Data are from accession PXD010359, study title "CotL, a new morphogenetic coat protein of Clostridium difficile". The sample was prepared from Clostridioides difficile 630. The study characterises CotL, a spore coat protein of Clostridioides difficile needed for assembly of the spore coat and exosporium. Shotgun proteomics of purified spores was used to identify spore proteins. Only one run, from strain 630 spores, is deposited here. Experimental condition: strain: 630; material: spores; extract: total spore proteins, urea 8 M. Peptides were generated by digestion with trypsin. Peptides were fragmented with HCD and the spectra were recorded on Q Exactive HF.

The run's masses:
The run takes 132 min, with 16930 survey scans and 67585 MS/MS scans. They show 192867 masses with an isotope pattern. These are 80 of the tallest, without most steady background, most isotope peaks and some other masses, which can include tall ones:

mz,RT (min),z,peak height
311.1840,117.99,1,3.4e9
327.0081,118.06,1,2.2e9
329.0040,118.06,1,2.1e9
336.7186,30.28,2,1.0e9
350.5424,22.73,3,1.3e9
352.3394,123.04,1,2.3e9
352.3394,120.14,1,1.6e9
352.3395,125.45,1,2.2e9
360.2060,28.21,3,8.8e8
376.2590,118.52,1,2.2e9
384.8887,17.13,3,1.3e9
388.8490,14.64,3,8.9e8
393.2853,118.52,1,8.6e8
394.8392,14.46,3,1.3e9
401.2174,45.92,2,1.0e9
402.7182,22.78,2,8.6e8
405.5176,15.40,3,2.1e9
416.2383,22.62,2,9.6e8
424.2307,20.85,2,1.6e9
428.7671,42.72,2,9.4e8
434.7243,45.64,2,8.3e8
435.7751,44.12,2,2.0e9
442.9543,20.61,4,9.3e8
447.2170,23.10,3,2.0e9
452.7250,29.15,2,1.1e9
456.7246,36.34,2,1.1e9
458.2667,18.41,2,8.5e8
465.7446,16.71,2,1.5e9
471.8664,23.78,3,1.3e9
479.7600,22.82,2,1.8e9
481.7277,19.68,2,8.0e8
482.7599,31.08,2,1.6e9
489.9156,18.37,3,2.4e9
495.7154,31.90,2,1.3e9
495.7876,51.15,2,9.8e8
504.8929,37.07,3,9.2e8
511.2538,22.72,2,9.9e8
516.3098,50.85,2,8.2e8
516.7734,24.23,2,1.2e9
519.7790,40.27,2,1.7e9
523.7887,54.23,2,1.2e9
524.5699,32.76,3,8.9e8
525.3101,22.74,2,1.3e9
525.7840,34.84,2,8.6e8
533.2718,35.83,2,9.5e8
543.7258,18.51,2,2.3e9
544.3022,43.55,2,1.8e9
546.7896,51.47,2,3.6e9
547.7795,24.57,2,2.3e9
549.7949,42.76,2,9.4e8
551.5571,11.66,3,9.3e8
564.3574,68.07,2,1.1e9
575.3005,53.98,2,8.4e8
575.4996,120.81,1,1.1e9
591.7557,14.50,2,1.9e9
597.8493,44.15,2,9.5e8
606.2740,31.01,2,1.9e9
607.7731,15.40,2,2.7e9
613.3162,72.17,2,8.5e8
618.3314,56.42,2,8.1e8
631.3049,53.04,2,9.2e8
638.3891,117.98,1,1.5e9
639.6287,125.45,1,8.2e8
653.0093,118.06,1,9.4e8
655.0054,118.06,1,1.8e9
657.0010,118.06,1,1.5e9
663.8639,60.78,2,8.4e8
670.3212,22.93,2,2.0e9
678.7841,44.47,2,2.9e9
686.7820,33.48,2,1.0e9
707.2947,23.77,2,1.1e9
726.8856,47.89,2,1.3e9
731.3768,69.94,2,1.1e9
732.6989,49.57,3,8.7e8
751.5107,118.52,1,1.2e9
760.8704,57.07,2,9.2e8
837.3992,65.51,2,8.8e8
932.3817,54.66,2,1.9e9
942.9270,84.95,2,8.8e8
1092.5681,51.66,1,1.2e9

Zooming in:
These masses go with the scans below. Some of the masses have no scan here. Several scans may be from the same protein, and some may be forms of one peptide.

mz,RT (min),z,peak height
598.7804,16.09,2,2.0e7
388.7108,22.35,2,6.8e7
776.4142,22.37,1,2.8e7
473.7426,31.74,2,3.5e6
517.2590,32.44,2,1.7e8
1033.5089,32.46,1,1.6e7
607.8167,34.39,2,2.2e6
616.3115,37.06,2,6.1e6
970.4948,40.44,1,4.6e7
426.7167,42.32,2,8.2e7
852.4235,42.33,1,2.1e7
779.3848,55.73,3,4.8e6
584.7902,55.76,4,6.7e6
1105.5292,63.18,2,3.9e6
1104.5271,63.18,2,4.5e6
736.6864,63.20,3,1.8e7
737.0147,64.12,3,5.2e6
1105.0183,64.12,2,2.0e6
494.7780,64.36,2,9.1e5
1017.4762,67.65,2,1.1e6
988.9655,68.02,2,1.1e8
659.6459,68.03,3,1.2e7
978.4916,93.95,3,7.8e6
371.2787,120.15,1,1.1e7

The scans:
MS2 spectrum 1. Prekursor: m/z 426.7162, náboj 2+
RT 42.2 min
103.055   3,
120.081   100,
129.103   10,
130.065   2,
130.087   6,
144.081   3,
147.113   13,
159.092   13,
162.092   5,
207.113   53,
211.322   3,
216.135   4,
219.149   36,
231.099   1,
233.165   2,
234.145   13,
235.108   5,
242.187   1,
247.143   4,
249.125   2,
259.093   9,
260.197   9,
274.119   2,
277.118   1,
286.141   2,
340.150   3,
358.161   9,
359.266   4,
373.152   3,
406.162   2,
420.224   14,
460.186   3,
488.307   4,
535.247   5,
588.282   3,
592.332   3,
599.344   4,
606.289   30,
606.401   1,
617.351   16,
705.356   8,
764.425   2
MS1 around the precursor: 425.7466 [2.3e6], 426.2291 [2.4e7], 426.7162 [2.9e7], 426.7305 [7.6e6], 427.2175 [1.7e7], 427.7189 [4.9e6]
What each peak is: y1 +K (147.113), y2 +S (234.145), y3 +W (420.224), y4 +D (535.247), y5 +A (606.289), y6 +V (705.356), b2 +FV (247.143), y1-H2O (129.103), y1-NH3 (130.087), y2-H2O (216.135), y5-H2O (588.282), a2 (219.149), WS internal (274.119), VAD internal (286.141), ADW internal (373.152), ADWS internal (460.186), imm(F) (120.081), imm(W) (159.092)
ID: FVADWSK [0.99]
Source protein: Glutamate synthase (aspB1, Q18C58)

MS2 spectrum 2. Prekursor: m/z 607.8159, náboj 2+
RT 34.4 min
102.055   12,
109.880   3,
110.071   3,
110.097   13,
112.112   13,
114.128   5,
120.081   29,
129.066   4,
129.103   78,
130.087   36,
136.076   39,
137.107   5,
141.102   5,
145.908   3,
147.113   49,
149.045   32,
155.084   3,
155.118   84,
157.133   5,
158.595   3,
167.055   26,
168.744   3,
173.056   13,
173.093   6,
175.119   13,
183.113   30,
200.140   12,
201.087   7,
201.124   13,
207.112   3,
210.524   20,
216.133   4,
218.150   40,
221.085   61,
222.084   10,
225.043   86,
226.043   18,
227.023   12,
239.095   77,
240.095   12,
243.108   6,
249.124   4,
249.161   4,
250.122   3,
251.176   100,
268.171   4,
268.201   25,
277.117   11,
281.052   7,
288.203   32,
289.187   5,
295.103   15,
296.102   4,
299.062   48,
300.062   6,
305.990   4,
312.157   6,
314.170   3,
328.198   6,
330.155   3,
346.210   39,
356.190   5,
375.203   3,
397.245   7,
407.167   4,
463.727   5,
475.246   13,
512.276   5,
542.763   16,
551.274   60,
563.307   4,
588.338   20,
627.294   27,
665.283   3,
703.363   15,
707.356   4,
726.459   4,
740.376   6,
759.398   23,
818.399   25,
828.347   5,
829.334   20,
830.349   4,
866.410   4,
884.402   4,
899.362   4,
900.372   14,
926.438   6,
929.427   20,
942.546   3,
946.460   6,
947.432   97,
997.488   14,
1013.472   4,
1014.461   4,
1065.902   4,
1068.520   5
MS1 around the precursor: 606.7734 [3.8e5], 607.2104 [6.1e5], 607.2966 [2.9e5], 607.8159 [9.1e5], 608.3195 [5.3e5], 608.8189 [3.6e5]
What each peak is: y1 +K (147.113), y2 +A (218.150), y3 +A (289.187), y4 +G (346.210), y5 +E (475.246), y6 +I (588.338), y7 +D (703.363), y8 +D (818.399), y9 +E (947.432), b2 +(+26.02)-IK (268.201), b3 +E (397.245), b4 +D (512.276), b5 +D (627.294), b6 +I (740.376), b8 +EG (926.438), b8(2+) (463.727), b9 +A (997.488), b10 +A (1068.520), y1-H2O (129.103), y1-NH3 (130.087), y2-H2O (200.140), y2-NH3 (201.124), y4-H2O (328.198), y9-H2O (929.427), b2-NH3 (251.176), a1 (112.112), imm(E) (102.055)
ID: (+26.02)-IKEDDIEGAAK [0.90]
Source protein: Glutamate synthase (aspB1, Q18C58)

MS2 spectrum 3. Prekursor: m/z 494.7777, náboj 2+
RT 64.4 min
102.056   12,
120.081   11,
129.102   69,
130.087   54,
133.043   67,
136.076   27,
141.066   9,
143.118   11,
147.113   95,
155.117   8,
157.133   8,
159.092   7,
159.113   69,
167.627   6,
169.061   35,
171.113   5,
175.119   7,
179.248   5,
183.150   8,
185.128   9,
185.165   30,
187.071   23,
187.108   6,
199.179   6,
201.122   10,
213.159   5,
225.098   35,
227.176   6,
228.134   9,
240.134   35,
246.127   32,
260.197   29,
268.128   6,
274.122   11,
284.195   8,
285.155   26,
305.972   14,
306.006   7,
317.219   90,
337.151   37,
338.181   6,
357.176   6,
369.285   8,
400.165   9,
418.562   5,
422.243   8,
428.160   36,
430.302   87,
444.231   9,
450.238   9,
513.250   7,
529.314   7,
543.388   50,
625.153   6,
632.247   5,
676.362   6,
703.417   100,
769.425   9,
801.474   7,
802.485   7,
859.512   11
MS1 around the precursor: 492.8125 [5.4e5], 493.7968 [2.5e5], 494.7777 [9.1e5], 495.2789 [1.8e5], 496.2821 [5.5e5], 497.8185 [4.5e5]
What each peak is: y1 +K (147.113), y2 +I (260.197), y3 +G (317.219), y4 +L (430.302), y5 +I (543.388), y6 +C(+57.02) (703.417), y7 +V (802.485), y8 +G (859.512), b2 +EG (187.071), y1-H2O (129.102), y1-NH3 (130.087), b2-H2O (169.061), b3-H2O (268.128), b4-H2O (428.160), a1 (102.056), LG-CO internal (143.118), LG internal (171.113), IL-CO internal (199.179), IL internal (227.176), C(+57.02)I-CO internal (246.127), C(+57.02)I internal (274.122), ILG internal (284.195), C(+57.02)ILG internal (444.231), imm(C(cam)) (133.043)
ID: EGVC(+57.02)ILGIK [0.99]
Source protein: Glutamate synthase (aspB1, Q18C58)

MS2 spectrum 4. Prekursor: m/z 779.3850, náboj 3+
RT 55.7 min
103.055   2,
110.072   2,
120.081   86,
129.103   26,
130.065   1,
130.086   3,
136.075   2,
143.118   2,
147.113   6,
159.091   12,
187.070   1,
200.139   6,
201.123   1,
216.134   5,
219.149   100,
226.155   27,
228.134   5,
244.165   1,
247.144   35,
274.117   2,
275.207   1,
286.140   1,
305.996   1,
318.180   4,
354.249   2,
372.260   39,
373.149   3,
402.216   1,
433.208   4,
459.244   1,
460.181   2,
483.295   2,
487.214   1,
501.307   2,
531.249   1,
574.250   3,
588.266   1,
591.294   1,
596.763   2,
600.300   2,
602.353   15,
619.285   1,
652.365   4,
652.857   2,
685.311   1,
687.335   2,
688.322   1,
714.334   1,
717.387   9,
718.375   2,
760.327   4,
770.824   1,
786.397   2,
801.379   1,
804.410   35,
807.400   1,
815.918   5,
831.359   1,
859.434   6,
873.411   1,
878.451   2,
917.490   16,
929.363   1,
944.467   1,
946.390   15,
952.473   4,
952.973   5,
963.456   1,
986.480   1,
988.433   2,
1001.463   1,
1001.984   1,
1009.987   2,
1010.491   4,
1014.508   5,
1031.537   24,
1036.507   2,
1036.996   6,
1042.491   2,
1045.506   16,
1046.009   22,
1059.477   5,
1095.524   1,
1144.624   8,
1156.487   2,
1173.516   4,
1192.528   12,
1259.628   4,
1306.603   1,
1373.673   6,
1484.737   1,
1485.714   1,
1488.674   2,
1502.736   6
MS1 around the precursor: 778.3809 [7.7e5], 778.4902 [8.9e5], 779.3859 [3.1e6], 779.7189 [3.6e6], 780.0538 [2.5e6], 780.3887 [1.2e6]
What each peak is: y1 +K (147.113), y2 +K (275.207), y3 +P (372.260), y4 +E (501.307), y5 +T (602.353), y7 +SD (804.410), y8 +L (917.490), y9 +N (1031.537), y10 +I (1144.624), y13 +END (1502.736), y14(2+) +K (815.918), y15(2+) +S (859.434), y16(2+) +W (952.473), y17(2+) +D (1009.987), y18(2+) +A (1045.506), b2 +FV (247.144), b3 +A (318.180), b4 +D (433.208), b5 +W (619.285), b8 +SKE (963.456), b10 +ND (1192.528), b10(2+) (596.763), b19(2+) (1095.524), y1-H2O (129.103), y1-NH3 (130.086), y3-H2O (354.249), y4-H2O (483.295), y7-H2O (786.397), y9-NH3 (1014.508), y13-H2O (1484.737), y13-NH3 (1485.714), y14-NH3(2+) (807.400), y18-H2O(2+) (1036.507), y18-NH3(2+) (1036.996), b14-H2O(2+) (801.379), a2 (219.149), a5 (591.294), AD internal (187.070), IN-CO internal (200.139), LS internal (201.123), SK internal (216.134), PK internal (226.155), IN internal (228.134), WS internal (274.117), VAD internal (286.140), ADW internal (373.149), WSK internal (402.216), ADWS internal (460.181), KEND internal (487.214), imm(F) (120.081), imm(W) (159.091), y16(2+) iso1 (952.973), y17(2+) iso1 (1010.491), y18(2+) iso1 (1046.009)
ID: FVADWSKENDINLSDTEPKK [0.99]
Source protein: Glutamate synthase (aspB1, Q18C58)

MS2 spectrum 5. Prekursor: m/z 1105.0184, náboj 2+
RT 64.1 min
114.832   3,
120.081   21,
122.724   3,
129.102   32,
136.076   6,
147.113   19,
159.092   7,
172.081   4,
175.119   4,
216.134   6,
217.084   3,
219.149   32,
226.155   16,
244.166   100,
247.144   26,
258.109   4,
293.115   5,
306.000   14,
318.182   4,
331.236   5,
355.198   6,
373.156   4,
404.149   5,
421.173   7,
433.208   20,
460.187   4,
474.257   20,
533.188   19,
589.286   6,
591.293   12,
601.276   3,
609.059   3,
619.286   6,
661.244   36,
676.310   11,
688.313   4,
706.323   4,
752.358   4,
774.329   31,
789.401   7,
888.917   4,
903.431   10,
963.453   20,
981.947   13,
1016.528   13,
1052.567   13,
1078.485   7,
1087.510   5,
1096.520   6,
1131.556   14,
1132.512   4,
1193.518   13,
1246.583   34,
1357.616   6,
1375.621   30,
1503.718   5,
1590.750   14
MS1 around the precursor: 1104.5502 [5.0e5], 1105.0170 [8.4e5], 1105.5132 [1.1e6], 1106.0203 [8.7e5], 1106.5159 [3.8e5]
Against scan 4, the neutral mass is about 127.11 Da lighter. The peaks in common include scan 4's b2, b3, b4, b5, b8 and y1. Moved by the same mass, divided by the ion's charge: scan 4's y13 to 1375.621 (y12 here), y14(2+) to 752.358 (y13(2+) here), y16(2+) to 888.917 (y15(2+) here), y18(2+) to 981.947 (y17(2+) here).
What each peak is: y1 +K (147.113), y2 +P (244.166), y4 +TE (474.257), y5 +D (589.286), y6 +S (676.310), y7 +L (789.401), y8 +N (903.431), y9 +I (1016.528), y10 +D (1131.556), y11 +N(+0.98) (1246.583), y12 +E (1375.621), y12(2+) (688.313), y13 +K (1503.718), y13(2+) (752.358), y14 +S (1590.750), y15(2+) +W (888.917), y17(2+) +AD (981.947), b2 +FV (247.144), b3 +A (318.182), b4 +D (433.208), b5 +W (619.286), b6 +S (706.323), b8 +KE (963.453), b9 +N(+0.98) (1078.485), b10 +D (1193.518), y1-H2O (129.102), y2-H2O (226.155), y3-H2O (355.198), y12-H2O (1357.616), b5-H2O (601.276), a2 (219.149), a5 (591.293), precursor-NH3(2+) (1096.520), SK internal (216.134), DT internal (217.084), imm(F) (120.081), imm(W) (159.092)
ID: FVADWSKEN(+0.98)DINLSDTEPK [0.99]
Source protein: Glutamate synthase (aspB1, Q18C58)

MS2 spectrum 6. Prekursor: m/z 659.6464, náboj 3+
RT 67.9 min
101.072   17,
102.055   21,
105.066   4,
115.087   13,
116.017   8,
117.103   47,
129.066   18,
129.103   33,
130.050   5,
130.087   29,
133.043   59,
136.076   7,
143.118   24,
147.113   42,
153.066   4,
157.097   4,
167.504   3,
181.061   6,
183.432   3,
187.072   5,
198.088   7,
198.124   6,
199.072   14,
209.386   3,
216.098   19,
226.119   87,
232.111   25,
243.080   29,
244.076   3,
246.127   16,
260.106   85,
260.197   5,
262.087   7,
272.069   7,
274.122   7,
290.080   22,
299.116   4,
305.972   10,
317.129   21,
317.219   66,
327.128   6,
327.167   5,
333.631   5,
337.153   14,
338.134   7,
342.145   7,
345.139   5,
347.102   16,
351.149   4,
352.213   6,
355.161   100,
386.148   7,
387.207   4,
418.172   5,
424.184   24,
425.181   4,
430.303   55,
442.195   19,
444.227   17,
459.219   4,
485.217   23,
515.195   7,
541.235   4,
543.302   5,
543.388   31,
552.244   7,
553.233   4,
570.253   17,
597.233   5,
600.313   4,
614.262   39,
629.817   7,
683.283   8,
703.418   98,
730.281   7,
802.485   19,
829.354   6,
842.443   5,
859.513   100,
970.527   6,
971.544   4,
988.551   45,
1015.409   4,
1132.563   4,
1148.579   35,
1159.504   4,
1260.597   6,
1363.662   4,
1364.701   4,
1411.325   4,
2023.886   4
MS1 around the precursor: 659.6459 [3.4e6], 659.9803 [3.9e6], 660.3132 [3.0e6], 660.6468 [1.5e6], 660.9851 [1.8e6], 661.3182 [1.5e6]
Relative to scan 3, the neutral mass is about 988.38 Da heavier. The peaks in common include that scan's y1, y2, y3, y4, y5, y6, y7 and y8.
What each peak is: y1 +K (147.113), y2 +I (260.197), y3 +G (317.219), y4 +L (430.303), y5 +I (543.388), y6 +C(+57.02) (703.418), y6(2+) (352.213), y7 +V (802.485), y8 +G (859.513), y9 +E (988.551), y10 +C(+57.02) (1148.579), y12 +SQ (1363.662), b2 +VC(+57.02) (260.106), b4 +PQ (485.217), b5 +E (614.262), b7 +SQ (829.354), y1-H2O (129.103), y1-NH3 (130.087), y11-H2O(2+) (629.817), b5-NH3 (597.233), b6-H2O (683.283), a2 (232.111), GV internal (157.097), EG internal (187.072), SQ-H2O internal (198.088), PQ-CO internal (198.124), SQ internal (216.098), PQ internal (226.119), C(+57.02)I-CO internal (246.127), C(+57.02)E-CO internal (262.087), C(+57.02)E-H2O internal (272.069), C(+57.02)I internal (274.122), C(+57.02)E internal (290.080), GVC(+57.02) internal (317.129), QES-H2O internal (327.128), PQE-H2O internal (337.153), QES internal (345.139), C(+57.02)EG internal (347.102), PQE internal (355.161), C(+57.02)PQ internal (386.148), C(+57.02)IL internal (387.207), PQES internal (442.195), C(+57.02)ILG internal (444.227), C(+57.02)PQE internal (515.195), PQESQ internal (570.253), PQESQC(+57.02) internal (730.281), imm(Q) (101.072), imm(E) (102.055), imm(C(cam)) (133.043)
ID: VC(+57.02)PQESQC(+57.02)EGVC(+57.02)ILGIK [0.99]
Source protein: Glutamate synthase (aspB1, Q18C58)

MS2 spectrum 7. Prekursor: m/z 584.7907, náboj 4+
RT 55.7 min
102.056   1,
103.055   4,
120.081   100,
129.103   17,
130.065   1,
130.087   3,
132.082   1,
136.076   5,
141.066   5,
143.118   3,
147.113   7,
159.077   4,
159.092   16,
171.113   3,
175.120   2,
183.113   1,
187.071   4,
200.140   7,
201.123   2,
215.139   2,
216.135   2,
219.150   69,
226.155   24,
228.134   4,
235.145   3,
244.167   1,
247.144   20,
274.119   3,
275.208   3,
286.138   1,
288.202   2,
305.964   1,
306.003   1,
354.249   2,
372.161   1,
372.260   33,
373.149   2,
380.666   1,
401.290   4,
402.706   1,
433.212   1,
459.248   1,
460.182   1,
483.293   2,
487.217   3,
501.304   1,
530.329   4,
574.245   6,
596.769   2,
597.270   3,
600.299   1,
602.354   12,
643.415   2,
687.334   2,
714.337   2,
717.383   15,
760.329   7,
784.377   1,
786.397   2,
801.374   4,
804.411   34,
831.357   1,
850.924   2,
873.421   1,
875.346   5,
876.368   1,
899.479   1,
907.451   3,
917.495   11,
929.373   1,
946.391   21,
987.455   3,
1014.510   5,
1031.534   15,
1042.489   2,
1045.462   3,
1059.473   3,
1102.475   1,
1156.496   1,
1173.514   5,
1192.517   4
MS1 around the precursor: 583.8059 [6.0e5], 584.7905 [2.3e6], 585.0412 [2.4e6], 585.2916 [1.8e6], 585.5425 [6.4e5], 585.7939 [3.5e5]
Same neutral mass as scan 4, at another charge and at about the same time. The peaks in common include scan 4's y1, y2, y3, y4, y5, y7, y8 and y9.
What each peak is: y1 +K (147.113), y2 +K (275.208), y3 +P (372.260), y4 +E (501.304), y5 +T (602.354), y6 +D (717.383), y7 +S (804.411), y7(2+) (402.706), y8 +L (917.495), y8(2+) (459.248), y9 +N (1031.534), b2 +FV (247.144), b4 +AD (433.212), b10 (1192.517), b10(2+) (596.769), y1-H2O (129.103), y1-NH3 (130.087), y3-H2O (354.249), y4-H2O (483.293), y7-H2O (786.397), y8-H2O (899.479), y9-NH3 (1014.510), y15-NH3(2+) (850.924), b9-H2O (1059.473), b14-H2O(2+) (801.374), a2 (219.150), VA-CO internal (143.118), AD-CO internal (159.077), VA internal (171.113), LS-H2O internal (183.113), AD internal (187.071), IN-CO internal (200.140), LS internal (201.123), SK internal (216.135), PK internal (226.155), IN internal (228.134), WS internal (274.119), VAD internal (286.138), ADW internal (373.149), ADWS internal (460.182), KEND internal (487.217), imm(E) (102.056), imm(F) (120.081), imm(W) (159.092), b10(2+) iso1 (597.270)
ID: FVADWSKENDINLSDTEPKK [0.99]
Source protein: Glutamate synthase (aspB1, Q18C58)

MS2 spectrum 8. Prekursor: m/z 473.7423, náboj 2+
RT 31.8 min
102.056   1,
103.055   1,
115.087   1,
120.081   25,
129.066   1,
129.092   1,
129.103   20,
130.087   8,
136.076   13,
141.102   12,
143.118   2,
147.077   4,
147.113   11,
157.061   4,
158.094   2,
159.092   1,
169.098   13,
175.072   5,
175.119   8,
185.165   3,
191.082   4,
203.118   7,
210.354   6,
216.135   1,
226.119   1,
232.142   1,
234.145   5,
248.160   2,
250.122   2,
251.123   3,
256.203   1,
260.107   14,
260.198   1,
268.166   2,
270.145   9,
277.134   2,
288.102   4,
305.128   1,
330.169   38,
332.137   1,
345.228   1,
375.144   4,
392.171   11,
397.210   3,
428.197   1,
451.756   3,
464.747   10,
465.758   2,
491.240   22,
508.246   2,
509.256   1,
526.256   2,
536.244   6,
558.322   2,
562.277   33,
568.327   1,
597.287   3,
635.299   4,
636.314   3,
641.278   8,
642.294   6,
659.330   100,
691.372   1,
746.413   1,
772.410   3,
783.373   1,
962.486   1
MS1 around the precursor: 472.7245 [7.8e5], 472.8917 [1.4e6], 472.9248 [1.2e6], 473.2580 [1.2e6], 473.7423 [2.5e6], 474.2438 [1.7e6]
What each peak is: y1 +R (175.119), y2 +G (232.142), y3 +C(+57.02) (392.171), y4 +V (491.240), y5 +A (562.277), y6 +P (659.330), y6(2+) (330.169), y7 +L (772.410), b2 +SS (175.072), y1-NH3 (158.094), y3-NH3 (375.144), b2-H2O (157.061), b3-H2O (270.145), a2 (147.077), PA-CO internal (141.102), PA internal (169.098), VC(+57.02) internal (260.107), PAV internal (268.166), PAVC(+57.02) internal (428.197)
ID: SSLPAVC(+57.02)GR [0.99]
Source protein: Glutamate synthase (aspB1, Q18C58)

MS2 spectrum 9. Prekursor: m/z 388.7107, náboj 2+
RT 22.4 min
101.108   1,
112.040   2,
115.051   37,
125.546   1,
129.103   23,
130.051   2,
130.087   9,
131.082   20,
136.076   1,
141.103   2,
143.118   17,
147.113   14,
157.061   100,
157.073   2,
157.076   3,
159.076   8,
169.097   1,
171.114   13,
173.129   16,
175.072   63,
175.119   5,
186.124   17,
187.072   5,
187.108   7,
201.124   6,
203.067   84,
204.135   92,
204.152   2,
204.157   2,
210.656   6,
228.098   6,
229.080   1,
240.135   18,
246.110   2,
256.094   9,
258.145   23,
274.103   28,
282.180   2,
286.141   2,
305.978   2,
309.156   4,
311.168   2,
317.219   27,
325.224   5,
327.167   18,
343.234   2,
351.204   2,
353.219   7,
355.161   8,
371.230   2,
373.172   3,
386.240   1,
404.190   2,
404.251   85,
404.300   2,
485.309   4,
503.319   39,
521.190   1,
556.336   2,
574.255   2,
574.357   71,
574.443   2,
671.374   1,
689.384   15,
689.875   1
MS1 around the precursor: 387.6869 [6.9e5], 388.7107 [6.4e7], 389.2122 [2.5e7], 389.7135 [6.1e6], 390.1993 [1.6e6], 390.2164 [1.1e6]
What each peak is: y1 +K (147.113), y2 +G (204.135), y3 +I (317.219), y4 +S (404.251), y5 +V (503.319), y6 +A (574.357), y7 +D (689.384), b2 +SD (203.067), b3 +A (274.103), b4 +V (373.172), y1-H2O (129.103), y1-NH3 (130.087), y2-H2O (186.124), y2-NH3 (187.108), y4-H2O (386.240), y5-H2O (485.309), y7-H2O (671.374), b3-H2O (256.094), b4-H2O (355.161), a2 (175.072), a3 (246.110), AV-CO internal (143.118), DA-CO internal (159.076), AV internal (171.114), SI-CO internal (173.129), DA internal (187.072), SI internal (201.124), AVS-H2O internal (240.135), AVS internal (258.145), DAV internal (286.141), AVSI internal (371.230), imm(K) (101.108)
ID: SDAVSIGK [0.99]
Source protein: Glutamate synthase (aspB1, Q18C58)

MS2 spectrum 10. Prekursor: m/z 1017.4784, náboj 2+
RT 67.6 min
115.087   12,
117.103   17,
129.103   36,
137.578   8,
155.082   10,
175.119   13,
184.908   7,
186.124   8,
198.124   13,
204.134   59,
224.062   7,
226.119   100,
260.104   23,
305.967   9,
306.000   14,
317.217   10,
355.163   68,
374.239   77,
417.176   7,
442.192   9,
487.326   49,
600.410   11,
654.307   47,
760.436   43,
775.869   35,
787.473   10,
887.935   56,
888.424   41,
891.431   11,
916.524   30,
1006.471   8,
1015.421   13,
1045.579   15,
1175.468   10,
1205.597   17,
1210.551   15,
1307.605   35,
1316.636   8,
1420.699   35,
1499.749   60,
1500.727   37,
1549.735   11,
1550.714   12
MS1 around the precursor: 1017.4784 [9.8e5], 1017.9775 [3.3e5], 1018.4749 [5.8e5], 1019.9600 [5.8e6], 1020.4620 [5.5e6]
What each peak is: -
ID: no reliable match

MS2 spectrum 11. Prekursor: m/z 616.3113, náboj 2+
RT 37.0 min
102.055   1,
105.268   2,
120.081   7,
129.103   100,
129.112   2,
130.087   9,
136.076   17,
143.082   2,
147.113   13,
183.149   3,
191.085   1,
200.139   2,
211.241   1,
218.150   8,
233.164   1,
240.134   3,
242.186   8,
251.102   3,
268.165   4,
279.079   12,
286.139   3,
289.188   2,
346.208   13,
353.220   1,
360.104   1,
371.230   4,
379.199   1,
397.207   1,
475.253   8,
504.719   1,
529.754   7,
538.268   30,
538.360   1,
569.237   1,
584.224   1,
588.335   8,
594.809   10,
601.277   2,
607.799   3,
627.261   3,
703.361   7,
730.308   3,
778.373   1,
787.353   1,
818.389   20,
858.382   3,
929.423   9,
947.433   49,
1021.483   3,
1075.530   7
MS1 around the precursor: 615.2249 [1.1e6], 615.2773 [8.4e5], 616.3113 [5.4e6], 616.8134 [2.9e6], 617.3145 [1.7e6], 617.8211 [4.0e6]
Relative to scan 2, this peptide measures about 16.99 Da heavier. Shared peaks include scan 2's y2, y3, y4, y5, y6, y7, y8 and y9.
What each peak is: y1 +K (147.113), y2 +A (218.150), y3 +A (289.188), y4 +G (346.208), y5 +E (475.253), y6 +I (588.335), y7 +D (703.361), y8 +D (818.389), y9 +E (947.433), y10 +K (1075.530), y10(2+) (538.268), y1-NH3 (130.087), y2-H2O (200.139), y9-H2O (929.423), y10-NH3(2+) (529.754), b2-NH3 (268.165), b3-NH3 (397.207), b5-NH3 (627.261), a1 (129.103), precursor-NH3(2+) (607.799), AA internal (143.082), EDD internal (360.104), imm(E) (102.055)
ID: (+43.01)-IKEDDIEGAAK [0.90]
Source protein: Glutamate synthase (aspB1, Q18C58)

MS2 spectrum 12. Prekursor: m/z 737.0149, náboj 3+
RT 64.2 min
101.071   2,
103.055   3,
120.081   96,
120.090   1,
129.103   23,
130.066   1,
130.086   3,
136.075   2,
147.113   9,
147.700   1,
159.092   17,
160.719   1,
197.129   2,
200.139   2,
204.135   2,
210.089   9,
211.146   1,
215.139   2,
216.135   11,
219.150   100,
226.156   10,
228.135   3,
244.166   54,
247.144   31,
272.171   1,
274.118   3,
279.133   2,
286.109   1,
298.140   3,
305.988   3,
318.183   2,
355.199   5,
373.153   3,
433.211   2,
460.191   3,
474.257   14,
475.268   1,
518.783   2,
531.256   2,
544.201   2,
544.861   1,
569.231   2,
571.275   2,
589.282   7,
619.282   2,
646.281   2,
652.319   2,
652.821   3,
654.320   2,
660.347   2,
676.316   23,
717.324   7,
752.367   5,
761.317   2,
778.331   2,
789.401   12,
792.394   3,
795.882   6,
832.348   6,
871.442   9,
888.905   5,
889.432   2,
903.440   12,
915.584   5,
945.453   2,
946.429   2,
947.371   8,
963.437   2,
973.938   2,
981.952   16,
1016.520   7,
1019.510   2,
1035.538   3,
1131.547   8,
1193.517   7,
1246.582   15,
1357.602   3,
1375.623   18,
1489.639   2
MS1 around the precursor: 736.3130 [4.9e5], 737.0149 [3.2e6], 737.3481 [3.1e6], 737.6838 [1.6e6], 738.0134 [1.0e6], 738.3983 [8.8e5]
The same neutral mass as scan 5, at another charge and at about the same time. Shared peaks include that scan's y8, y9, y10, y11, y12, y13(2+), y15(2+) and y17(2+).
What each peak is: y1 +K (147.113), y2 +P (244.166), y4 +TE (474.257), y5 +D (589.282), y6 +S (676.316), y7 +L (789.401), y8 +N (903.440), y9 +I (1016.520), y10 +D (1131.547), y11 +N(+0.98) (1246.582), y12 +E (1375.623), y13(2+) +K (752.367), y14(2+) +S (795.882), y15(2+) +W (888.905), y16(2+) +D (946.429), y17(2+) +A (981.952), b2 +FV (247.144), b3 +A (318.183), b4 +D (433.211), b5 +W (619.282), b10 (1193.517), y1-H2O (129.103), y1-NH3 (130.086), y2-H2O (226.156), y3-H2O (355.199), y5-H2O (571.275), y12-H2O (1357.602), b8-H2O (945.453), a2 (219.150), IN-CO internal (200.139), SK internal (216.135), IN internal (228.135), WS internal (274.118), ADW internal (373.153), WSKE internal (531.256), imm(F) (120.081), imm(W) (159.092)
ID: FVADWSKEN(+0.98)DINLSDTEPK [0.99]
Source protein: Glutamate synthase (aspB1, Q18C58)

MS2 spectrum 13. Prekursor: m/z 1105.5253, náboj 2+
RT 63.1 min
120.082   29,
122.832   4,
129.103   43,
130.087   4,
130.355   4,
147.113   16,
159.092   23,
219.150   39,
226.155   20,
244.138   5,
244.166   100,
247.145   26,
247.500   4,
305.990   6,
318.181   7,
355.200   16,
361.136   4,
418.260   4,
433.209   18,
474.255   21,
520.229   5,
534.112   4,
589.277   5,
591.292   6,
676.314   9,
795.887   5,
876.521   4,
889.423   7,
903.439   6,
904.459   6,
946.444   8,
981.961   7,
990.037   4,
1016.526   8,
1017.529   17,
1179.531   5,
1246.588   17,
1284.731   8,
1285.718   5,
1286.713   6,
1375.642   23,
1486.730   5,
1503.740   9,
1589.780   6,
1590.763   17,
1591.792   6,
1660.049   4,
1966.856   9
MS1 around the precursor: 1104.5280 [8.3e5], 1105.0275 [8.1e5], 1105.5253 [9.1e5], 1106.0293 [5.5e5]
What each peak is: y1 +K (147.113), y2 +P (244.166), y4 +TE (474.255), y5 +D (589.277), y6 +S (676.314), y8 +NL (903.439), y9 +I (1016.526), y11 +N(+0.98)D (1246.588), y12 +E (1375.642), y13 +K (1503.740), y14 +S (1590.763), y14(2+) (795.887), y16(2+) +DW (946.444), y17(2+) +A (981.961), b2 +FV (247.145), b3 +A (318.181), b4 +D (433.209), y1-H2O (129.103), y1-NH3 (130.087), y2-H2O (226.155), y3-H2O (355.200), a2 (219.150), imm(F) (120.082), imm(W) (159.092), y9 iso1 (1017.529)
ID: FVADWSKEN(+0.98)DINLSDTEPK with an M+1 precursor [0.90]
Source protein: Glutamate synthase (aspB1, Q18C58)

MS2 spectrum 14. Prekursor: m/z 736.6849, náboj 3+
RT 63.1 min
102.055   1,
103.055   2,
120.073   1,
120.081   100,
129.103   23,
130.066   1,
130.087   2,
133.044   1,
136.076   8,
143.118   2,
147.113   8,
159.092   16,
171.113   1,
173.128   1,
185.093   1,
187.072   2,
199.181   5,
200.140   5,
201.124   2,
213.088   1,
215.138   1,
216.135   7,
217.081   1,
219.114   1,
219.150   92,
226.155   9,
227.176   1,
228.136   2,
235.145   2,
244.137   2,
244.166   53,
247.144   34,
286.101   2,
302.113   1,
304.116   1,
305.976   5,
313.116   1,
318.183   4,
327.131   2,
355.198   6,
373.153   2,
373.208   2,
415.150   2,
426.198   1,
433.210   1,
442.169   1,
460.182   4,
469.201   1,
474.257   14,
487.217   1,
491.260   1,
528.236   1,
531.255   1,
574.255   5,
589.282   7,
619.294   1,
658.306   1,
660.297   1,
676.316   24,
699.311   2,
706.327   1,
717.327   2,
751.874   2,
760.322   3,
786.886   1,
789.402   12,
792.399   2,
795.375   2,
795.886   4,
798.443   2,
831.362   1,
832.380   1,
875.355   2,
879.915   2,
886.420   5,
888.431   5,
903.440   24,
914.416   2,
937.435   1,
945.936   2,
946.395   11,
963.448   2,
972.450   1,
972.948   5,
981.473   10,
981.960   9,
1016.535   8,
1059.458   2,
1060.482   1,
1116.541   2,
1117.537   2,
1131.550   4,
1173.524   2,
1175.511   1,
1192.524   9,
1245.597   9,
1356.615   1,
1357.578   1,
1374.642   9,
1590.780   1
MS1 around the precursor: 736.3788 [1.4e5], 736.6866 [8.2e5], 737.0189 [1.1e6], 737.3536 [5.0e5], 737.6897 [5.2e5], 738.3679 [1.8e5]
Against scan 5, the neutral mass is about 0.99 Da lighter. Shared peaks include that scan's y2, y4, y5, y6, y7, y8, y9 and y10. Shifted by that mass, divided by the ion's charge: that scan's b10 to 1192.524, y11 to 1245.597, y12 to 1374.642, y13(2+) to 751.874, y15(2+) to 888.431.
What each peak is: y1 +K (147.113), y2 +P (244.166), y3 +E (373.208), y4 +T (474.257), y5 +D (589.282), y6 +S (676.316), y7 +L (789.402), y8 +N (903.440), y9 +I (1016.535), y10 +D (1131.550), y11 +N (1245.597), y12 +E (1374.642), y13(2+) +K (751.874), y14(2+) +S (795.375), y15(2+) +W (888.431), y16(2+) +D (945.936), y17(2+) +A (981.473), b2 +FV (247.144), b3 +A (318.183), b4 +D (433.210), b5 +W (619.294), b6 +S (706.327), b8 +KE (963.448), b10 +ND (1192.524), y1-H2O (129.103), y1-NH3 (130.087), y2-H2O (226.155), y3-H2O (355.198), y6-H2O (658.306), y8-NH3 (886.420), y12-H2O (1356.615), y14-NH3(2+) (786.886), y15-NH3(2+) (879.915), y16-NH3(2+) (937.435), y17-H2O(2+) (972.450), y17-NH3(2+) (972.948), b9-NH3 (1060.482), b10-NH3 (1175.511), a2 (219.150), VA-CO internal (143.118), VA internal (171.113), LS-CO internal (173.128), AD internal (187.072), IN-CO internal (200.140), LS internal (201.124), SK internal (216.135), DT internal (217.081), IN internal (228.136), SDT-H2O internal (286.101), DW internal (302.113), SDT internal (304.116), ADW internal (373.153), ADWS internal (460.182), KEND internal (487.217), WSKE internal (531.255), imm(E) (102.055), imm(F) (120.081), imm(W) (159.092)
ID: FVADWSKENDINLSDTEPK [0.99]
Source protein: Glutamate synthase (aspB1, Q18C58)

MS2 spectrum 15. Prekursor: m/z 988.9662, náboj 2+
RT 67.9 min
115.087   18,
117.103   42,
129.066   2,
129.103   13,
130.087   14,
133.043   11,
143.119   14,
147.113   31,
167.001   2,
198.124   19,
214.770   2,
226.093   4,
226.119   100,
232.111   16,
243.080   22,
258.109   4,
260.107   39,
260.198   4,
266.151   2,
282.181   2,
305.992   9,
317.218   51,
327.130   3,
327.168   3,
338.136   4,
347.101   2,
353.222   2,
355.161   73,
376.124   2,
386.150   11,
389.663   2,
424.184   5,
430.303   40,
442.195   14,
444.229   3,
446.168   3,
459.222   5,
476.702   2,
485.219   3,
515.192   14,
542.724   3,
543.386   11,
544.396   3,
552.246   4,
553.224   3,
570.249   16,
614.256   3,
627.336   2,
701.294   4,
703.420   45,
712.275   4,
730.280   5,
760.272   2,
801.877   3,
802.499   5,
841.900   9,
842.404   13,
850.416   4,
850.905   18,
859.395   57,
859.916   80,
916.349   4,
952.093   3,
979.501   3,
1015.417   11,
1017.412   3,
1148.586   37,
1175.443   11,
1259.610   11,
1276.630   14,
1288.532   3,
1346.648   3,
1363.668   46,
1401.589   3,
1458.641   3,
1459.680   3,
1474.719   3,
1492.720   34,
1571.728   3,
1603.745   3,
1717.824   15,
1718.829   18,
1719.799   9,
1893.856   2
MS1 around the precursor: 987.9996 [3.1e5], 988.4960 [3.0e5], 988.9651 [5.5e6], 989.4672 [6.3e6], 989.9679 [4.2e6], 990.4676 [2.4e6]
The same neutral mass as scan 6, in a different charge state and at about the same time. The peaks in common include that scan's y2, y3, y4, y5, y6, y7, y10 and y12.
What each peak is: y1 +K (147.113), y2 +I (260.198), y3 +G (317.218), y4 +L (430.303), y5 +I (543.386), y6 +C(+57.02) (703.420), y7 +V (802.499), y10 +C(+57.02)EG (1148.586), y11 +Q (1276.630), y12 +S (1363.668), y13 +E (1492.720), y15 +PQ (1717.824), b2 +VC(+57.02) (260.107), b4 +PQ (485.219), b5 +E (614.256), b6 +S (701.294), b10 (1175.443), y1-H2O (129.103), y1-NH3 (130.087), y11-NH3 (1259.610), y12-NH3 (1346.648), y13-H2O (1474.719), y14-NH3 (1603.745), y14-H2O(2+) (801.877), y15-H2O(2+) (850.416), y15-NH3(2+) (850.905), a2 (232.111), PQ-CO internal (198.124), PQ internal (226.119), QE internal (258.109), C(+57.02)EG internal (347.101), PQE internal (355.161), C(+57.02)PQ internal (386.150), PQES internal (442.195), C(+57.02)ILG internal (444.229), C(+57.02)EGV internal (446.168), C(+57.02)PQE internal (515.192), PQESQ internal (570.249), PQESQC(+57.02) internal (730.280), imm(C(cam)) (133.043), y15 iso1 (1718.829)
ID: VC(+57.02)PQESQC(+57.02)EGVC(+57.02)ILGIK [0.99]
Source protein: Glutamate synthase (aspB1, Q18C58)

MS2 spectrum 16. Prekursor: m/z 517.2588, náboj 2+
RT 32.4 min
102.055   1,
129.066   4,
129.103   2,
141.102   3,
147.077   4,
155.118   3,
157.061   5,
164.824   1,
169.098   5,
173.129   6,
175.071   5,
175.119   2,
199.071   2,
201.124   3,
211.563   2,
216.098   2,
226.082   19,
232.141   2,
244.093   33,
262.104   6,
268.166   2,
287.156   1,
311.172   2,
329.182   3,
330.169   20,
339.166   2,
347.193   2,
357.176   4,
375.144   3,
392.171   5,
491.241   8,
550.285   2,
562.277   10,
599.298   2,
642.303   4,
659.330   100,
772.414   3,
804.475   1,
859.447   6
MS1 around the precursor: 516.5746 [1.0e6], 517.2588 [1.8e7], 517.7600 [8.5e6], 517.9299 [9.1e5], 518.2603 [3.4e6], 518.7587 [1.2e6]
Against scan 8, the neutral mass is about 87.03 Da heavier. Shared peaks include that scan's y1, y2, y3, y4, y5, y6, y6(2+) and y7.
What each peak is: y1 +R (175.119), y2 +G (232.141), y3 +C(+57.02) (392.171), y4 +V (491.241), y5 +A (562.277), y6 +P (659.330), y6(2+) (330.169), y7 +L (772.414), y8 +S (859.447), b2 +SS (175.071), b3 +S (262.104), y3-NH3 (375.144), y6-NH3 (642.303), b2-H2O (157.061), b3-H2O (244.093), b4-H2O (357.176), a2 (147.077), PA-CO internal (141.102), PA internal (169.098), SL-CO internal (173.129), SL internal (201.124), PAV internal (268.166)
ID: SSSLPAVC(+57.02)GR [0.99]
Source protein: Glutamate synthase (aspB1, Q18C58)

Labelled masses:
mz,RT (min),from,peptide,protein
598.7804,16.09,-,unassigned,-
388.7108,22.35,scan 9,SDAVSIGK,aspB1
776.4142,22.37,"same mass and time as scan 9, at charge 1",SDAVSIGK,aspB1
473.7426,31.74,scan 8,SSLPAVC(+57.02)GR,aspB1
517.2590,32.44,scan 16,SSSLPAVC(+57.02)GR,aspB1
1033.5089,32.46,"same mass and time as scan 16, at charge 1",SSSLPAVC(+57.02)GR,aspB1
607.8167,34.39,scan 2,(+26.02)-IKEDDIEGAAK,aspB1
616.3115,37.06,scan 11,(+43.01)-IKEDDIEGAAK,aspB1
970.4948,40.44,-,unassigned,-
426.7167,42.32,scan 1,FVADWSK,aspB1
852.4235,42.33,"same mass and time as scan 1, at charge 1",FVADWSK,aspB1
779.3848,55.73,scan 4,FVADWSKENDINLSDTEPKK,aspB1
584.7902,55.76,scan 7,FVADWSKENDINLSDTEPKK,aspB1
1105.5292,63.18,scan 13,FVADWSKEN(+0.98)DINLSDTEPK with an M+1 precursor,aspB1
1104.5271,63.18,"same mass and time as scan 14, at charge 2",FVADWSKENDINLSDTEPK,aspB1
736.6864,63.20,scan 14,FVADWSKENDINLSDTEPK,aspB1
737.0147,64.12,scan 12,FVADWSKEN(+0.98)DINLSDTEPK,aspB1
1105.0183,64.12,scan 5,FVADWSKEN(+0.98)DINLSDTEPK,aspB1
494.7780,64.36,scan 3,EGVC(+57.02)ILGIK,aspB1
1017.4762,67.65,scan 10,unassigned,-
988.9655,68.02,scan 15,VC(+57.02)PQESQC(+57.02)EGVC(+57.02)ILGIK,aspB1
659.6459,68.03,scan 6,VC(+57.02)PQESQC(+57.02)EGVC(+57.02)ILGIK,aspB1
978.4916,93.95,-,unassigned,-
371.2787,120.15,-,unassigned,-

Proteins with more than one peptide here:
- Scans 1, 2, 3, 4, 5, 6, 7, 8, 9, 11, 12, 13, 14, 15 and 16: 9 peptides of Glutamate synthase (aspB1, Q18C58). These scans cover residues 66-76, 81-115 and 119-138 of its 464 residues.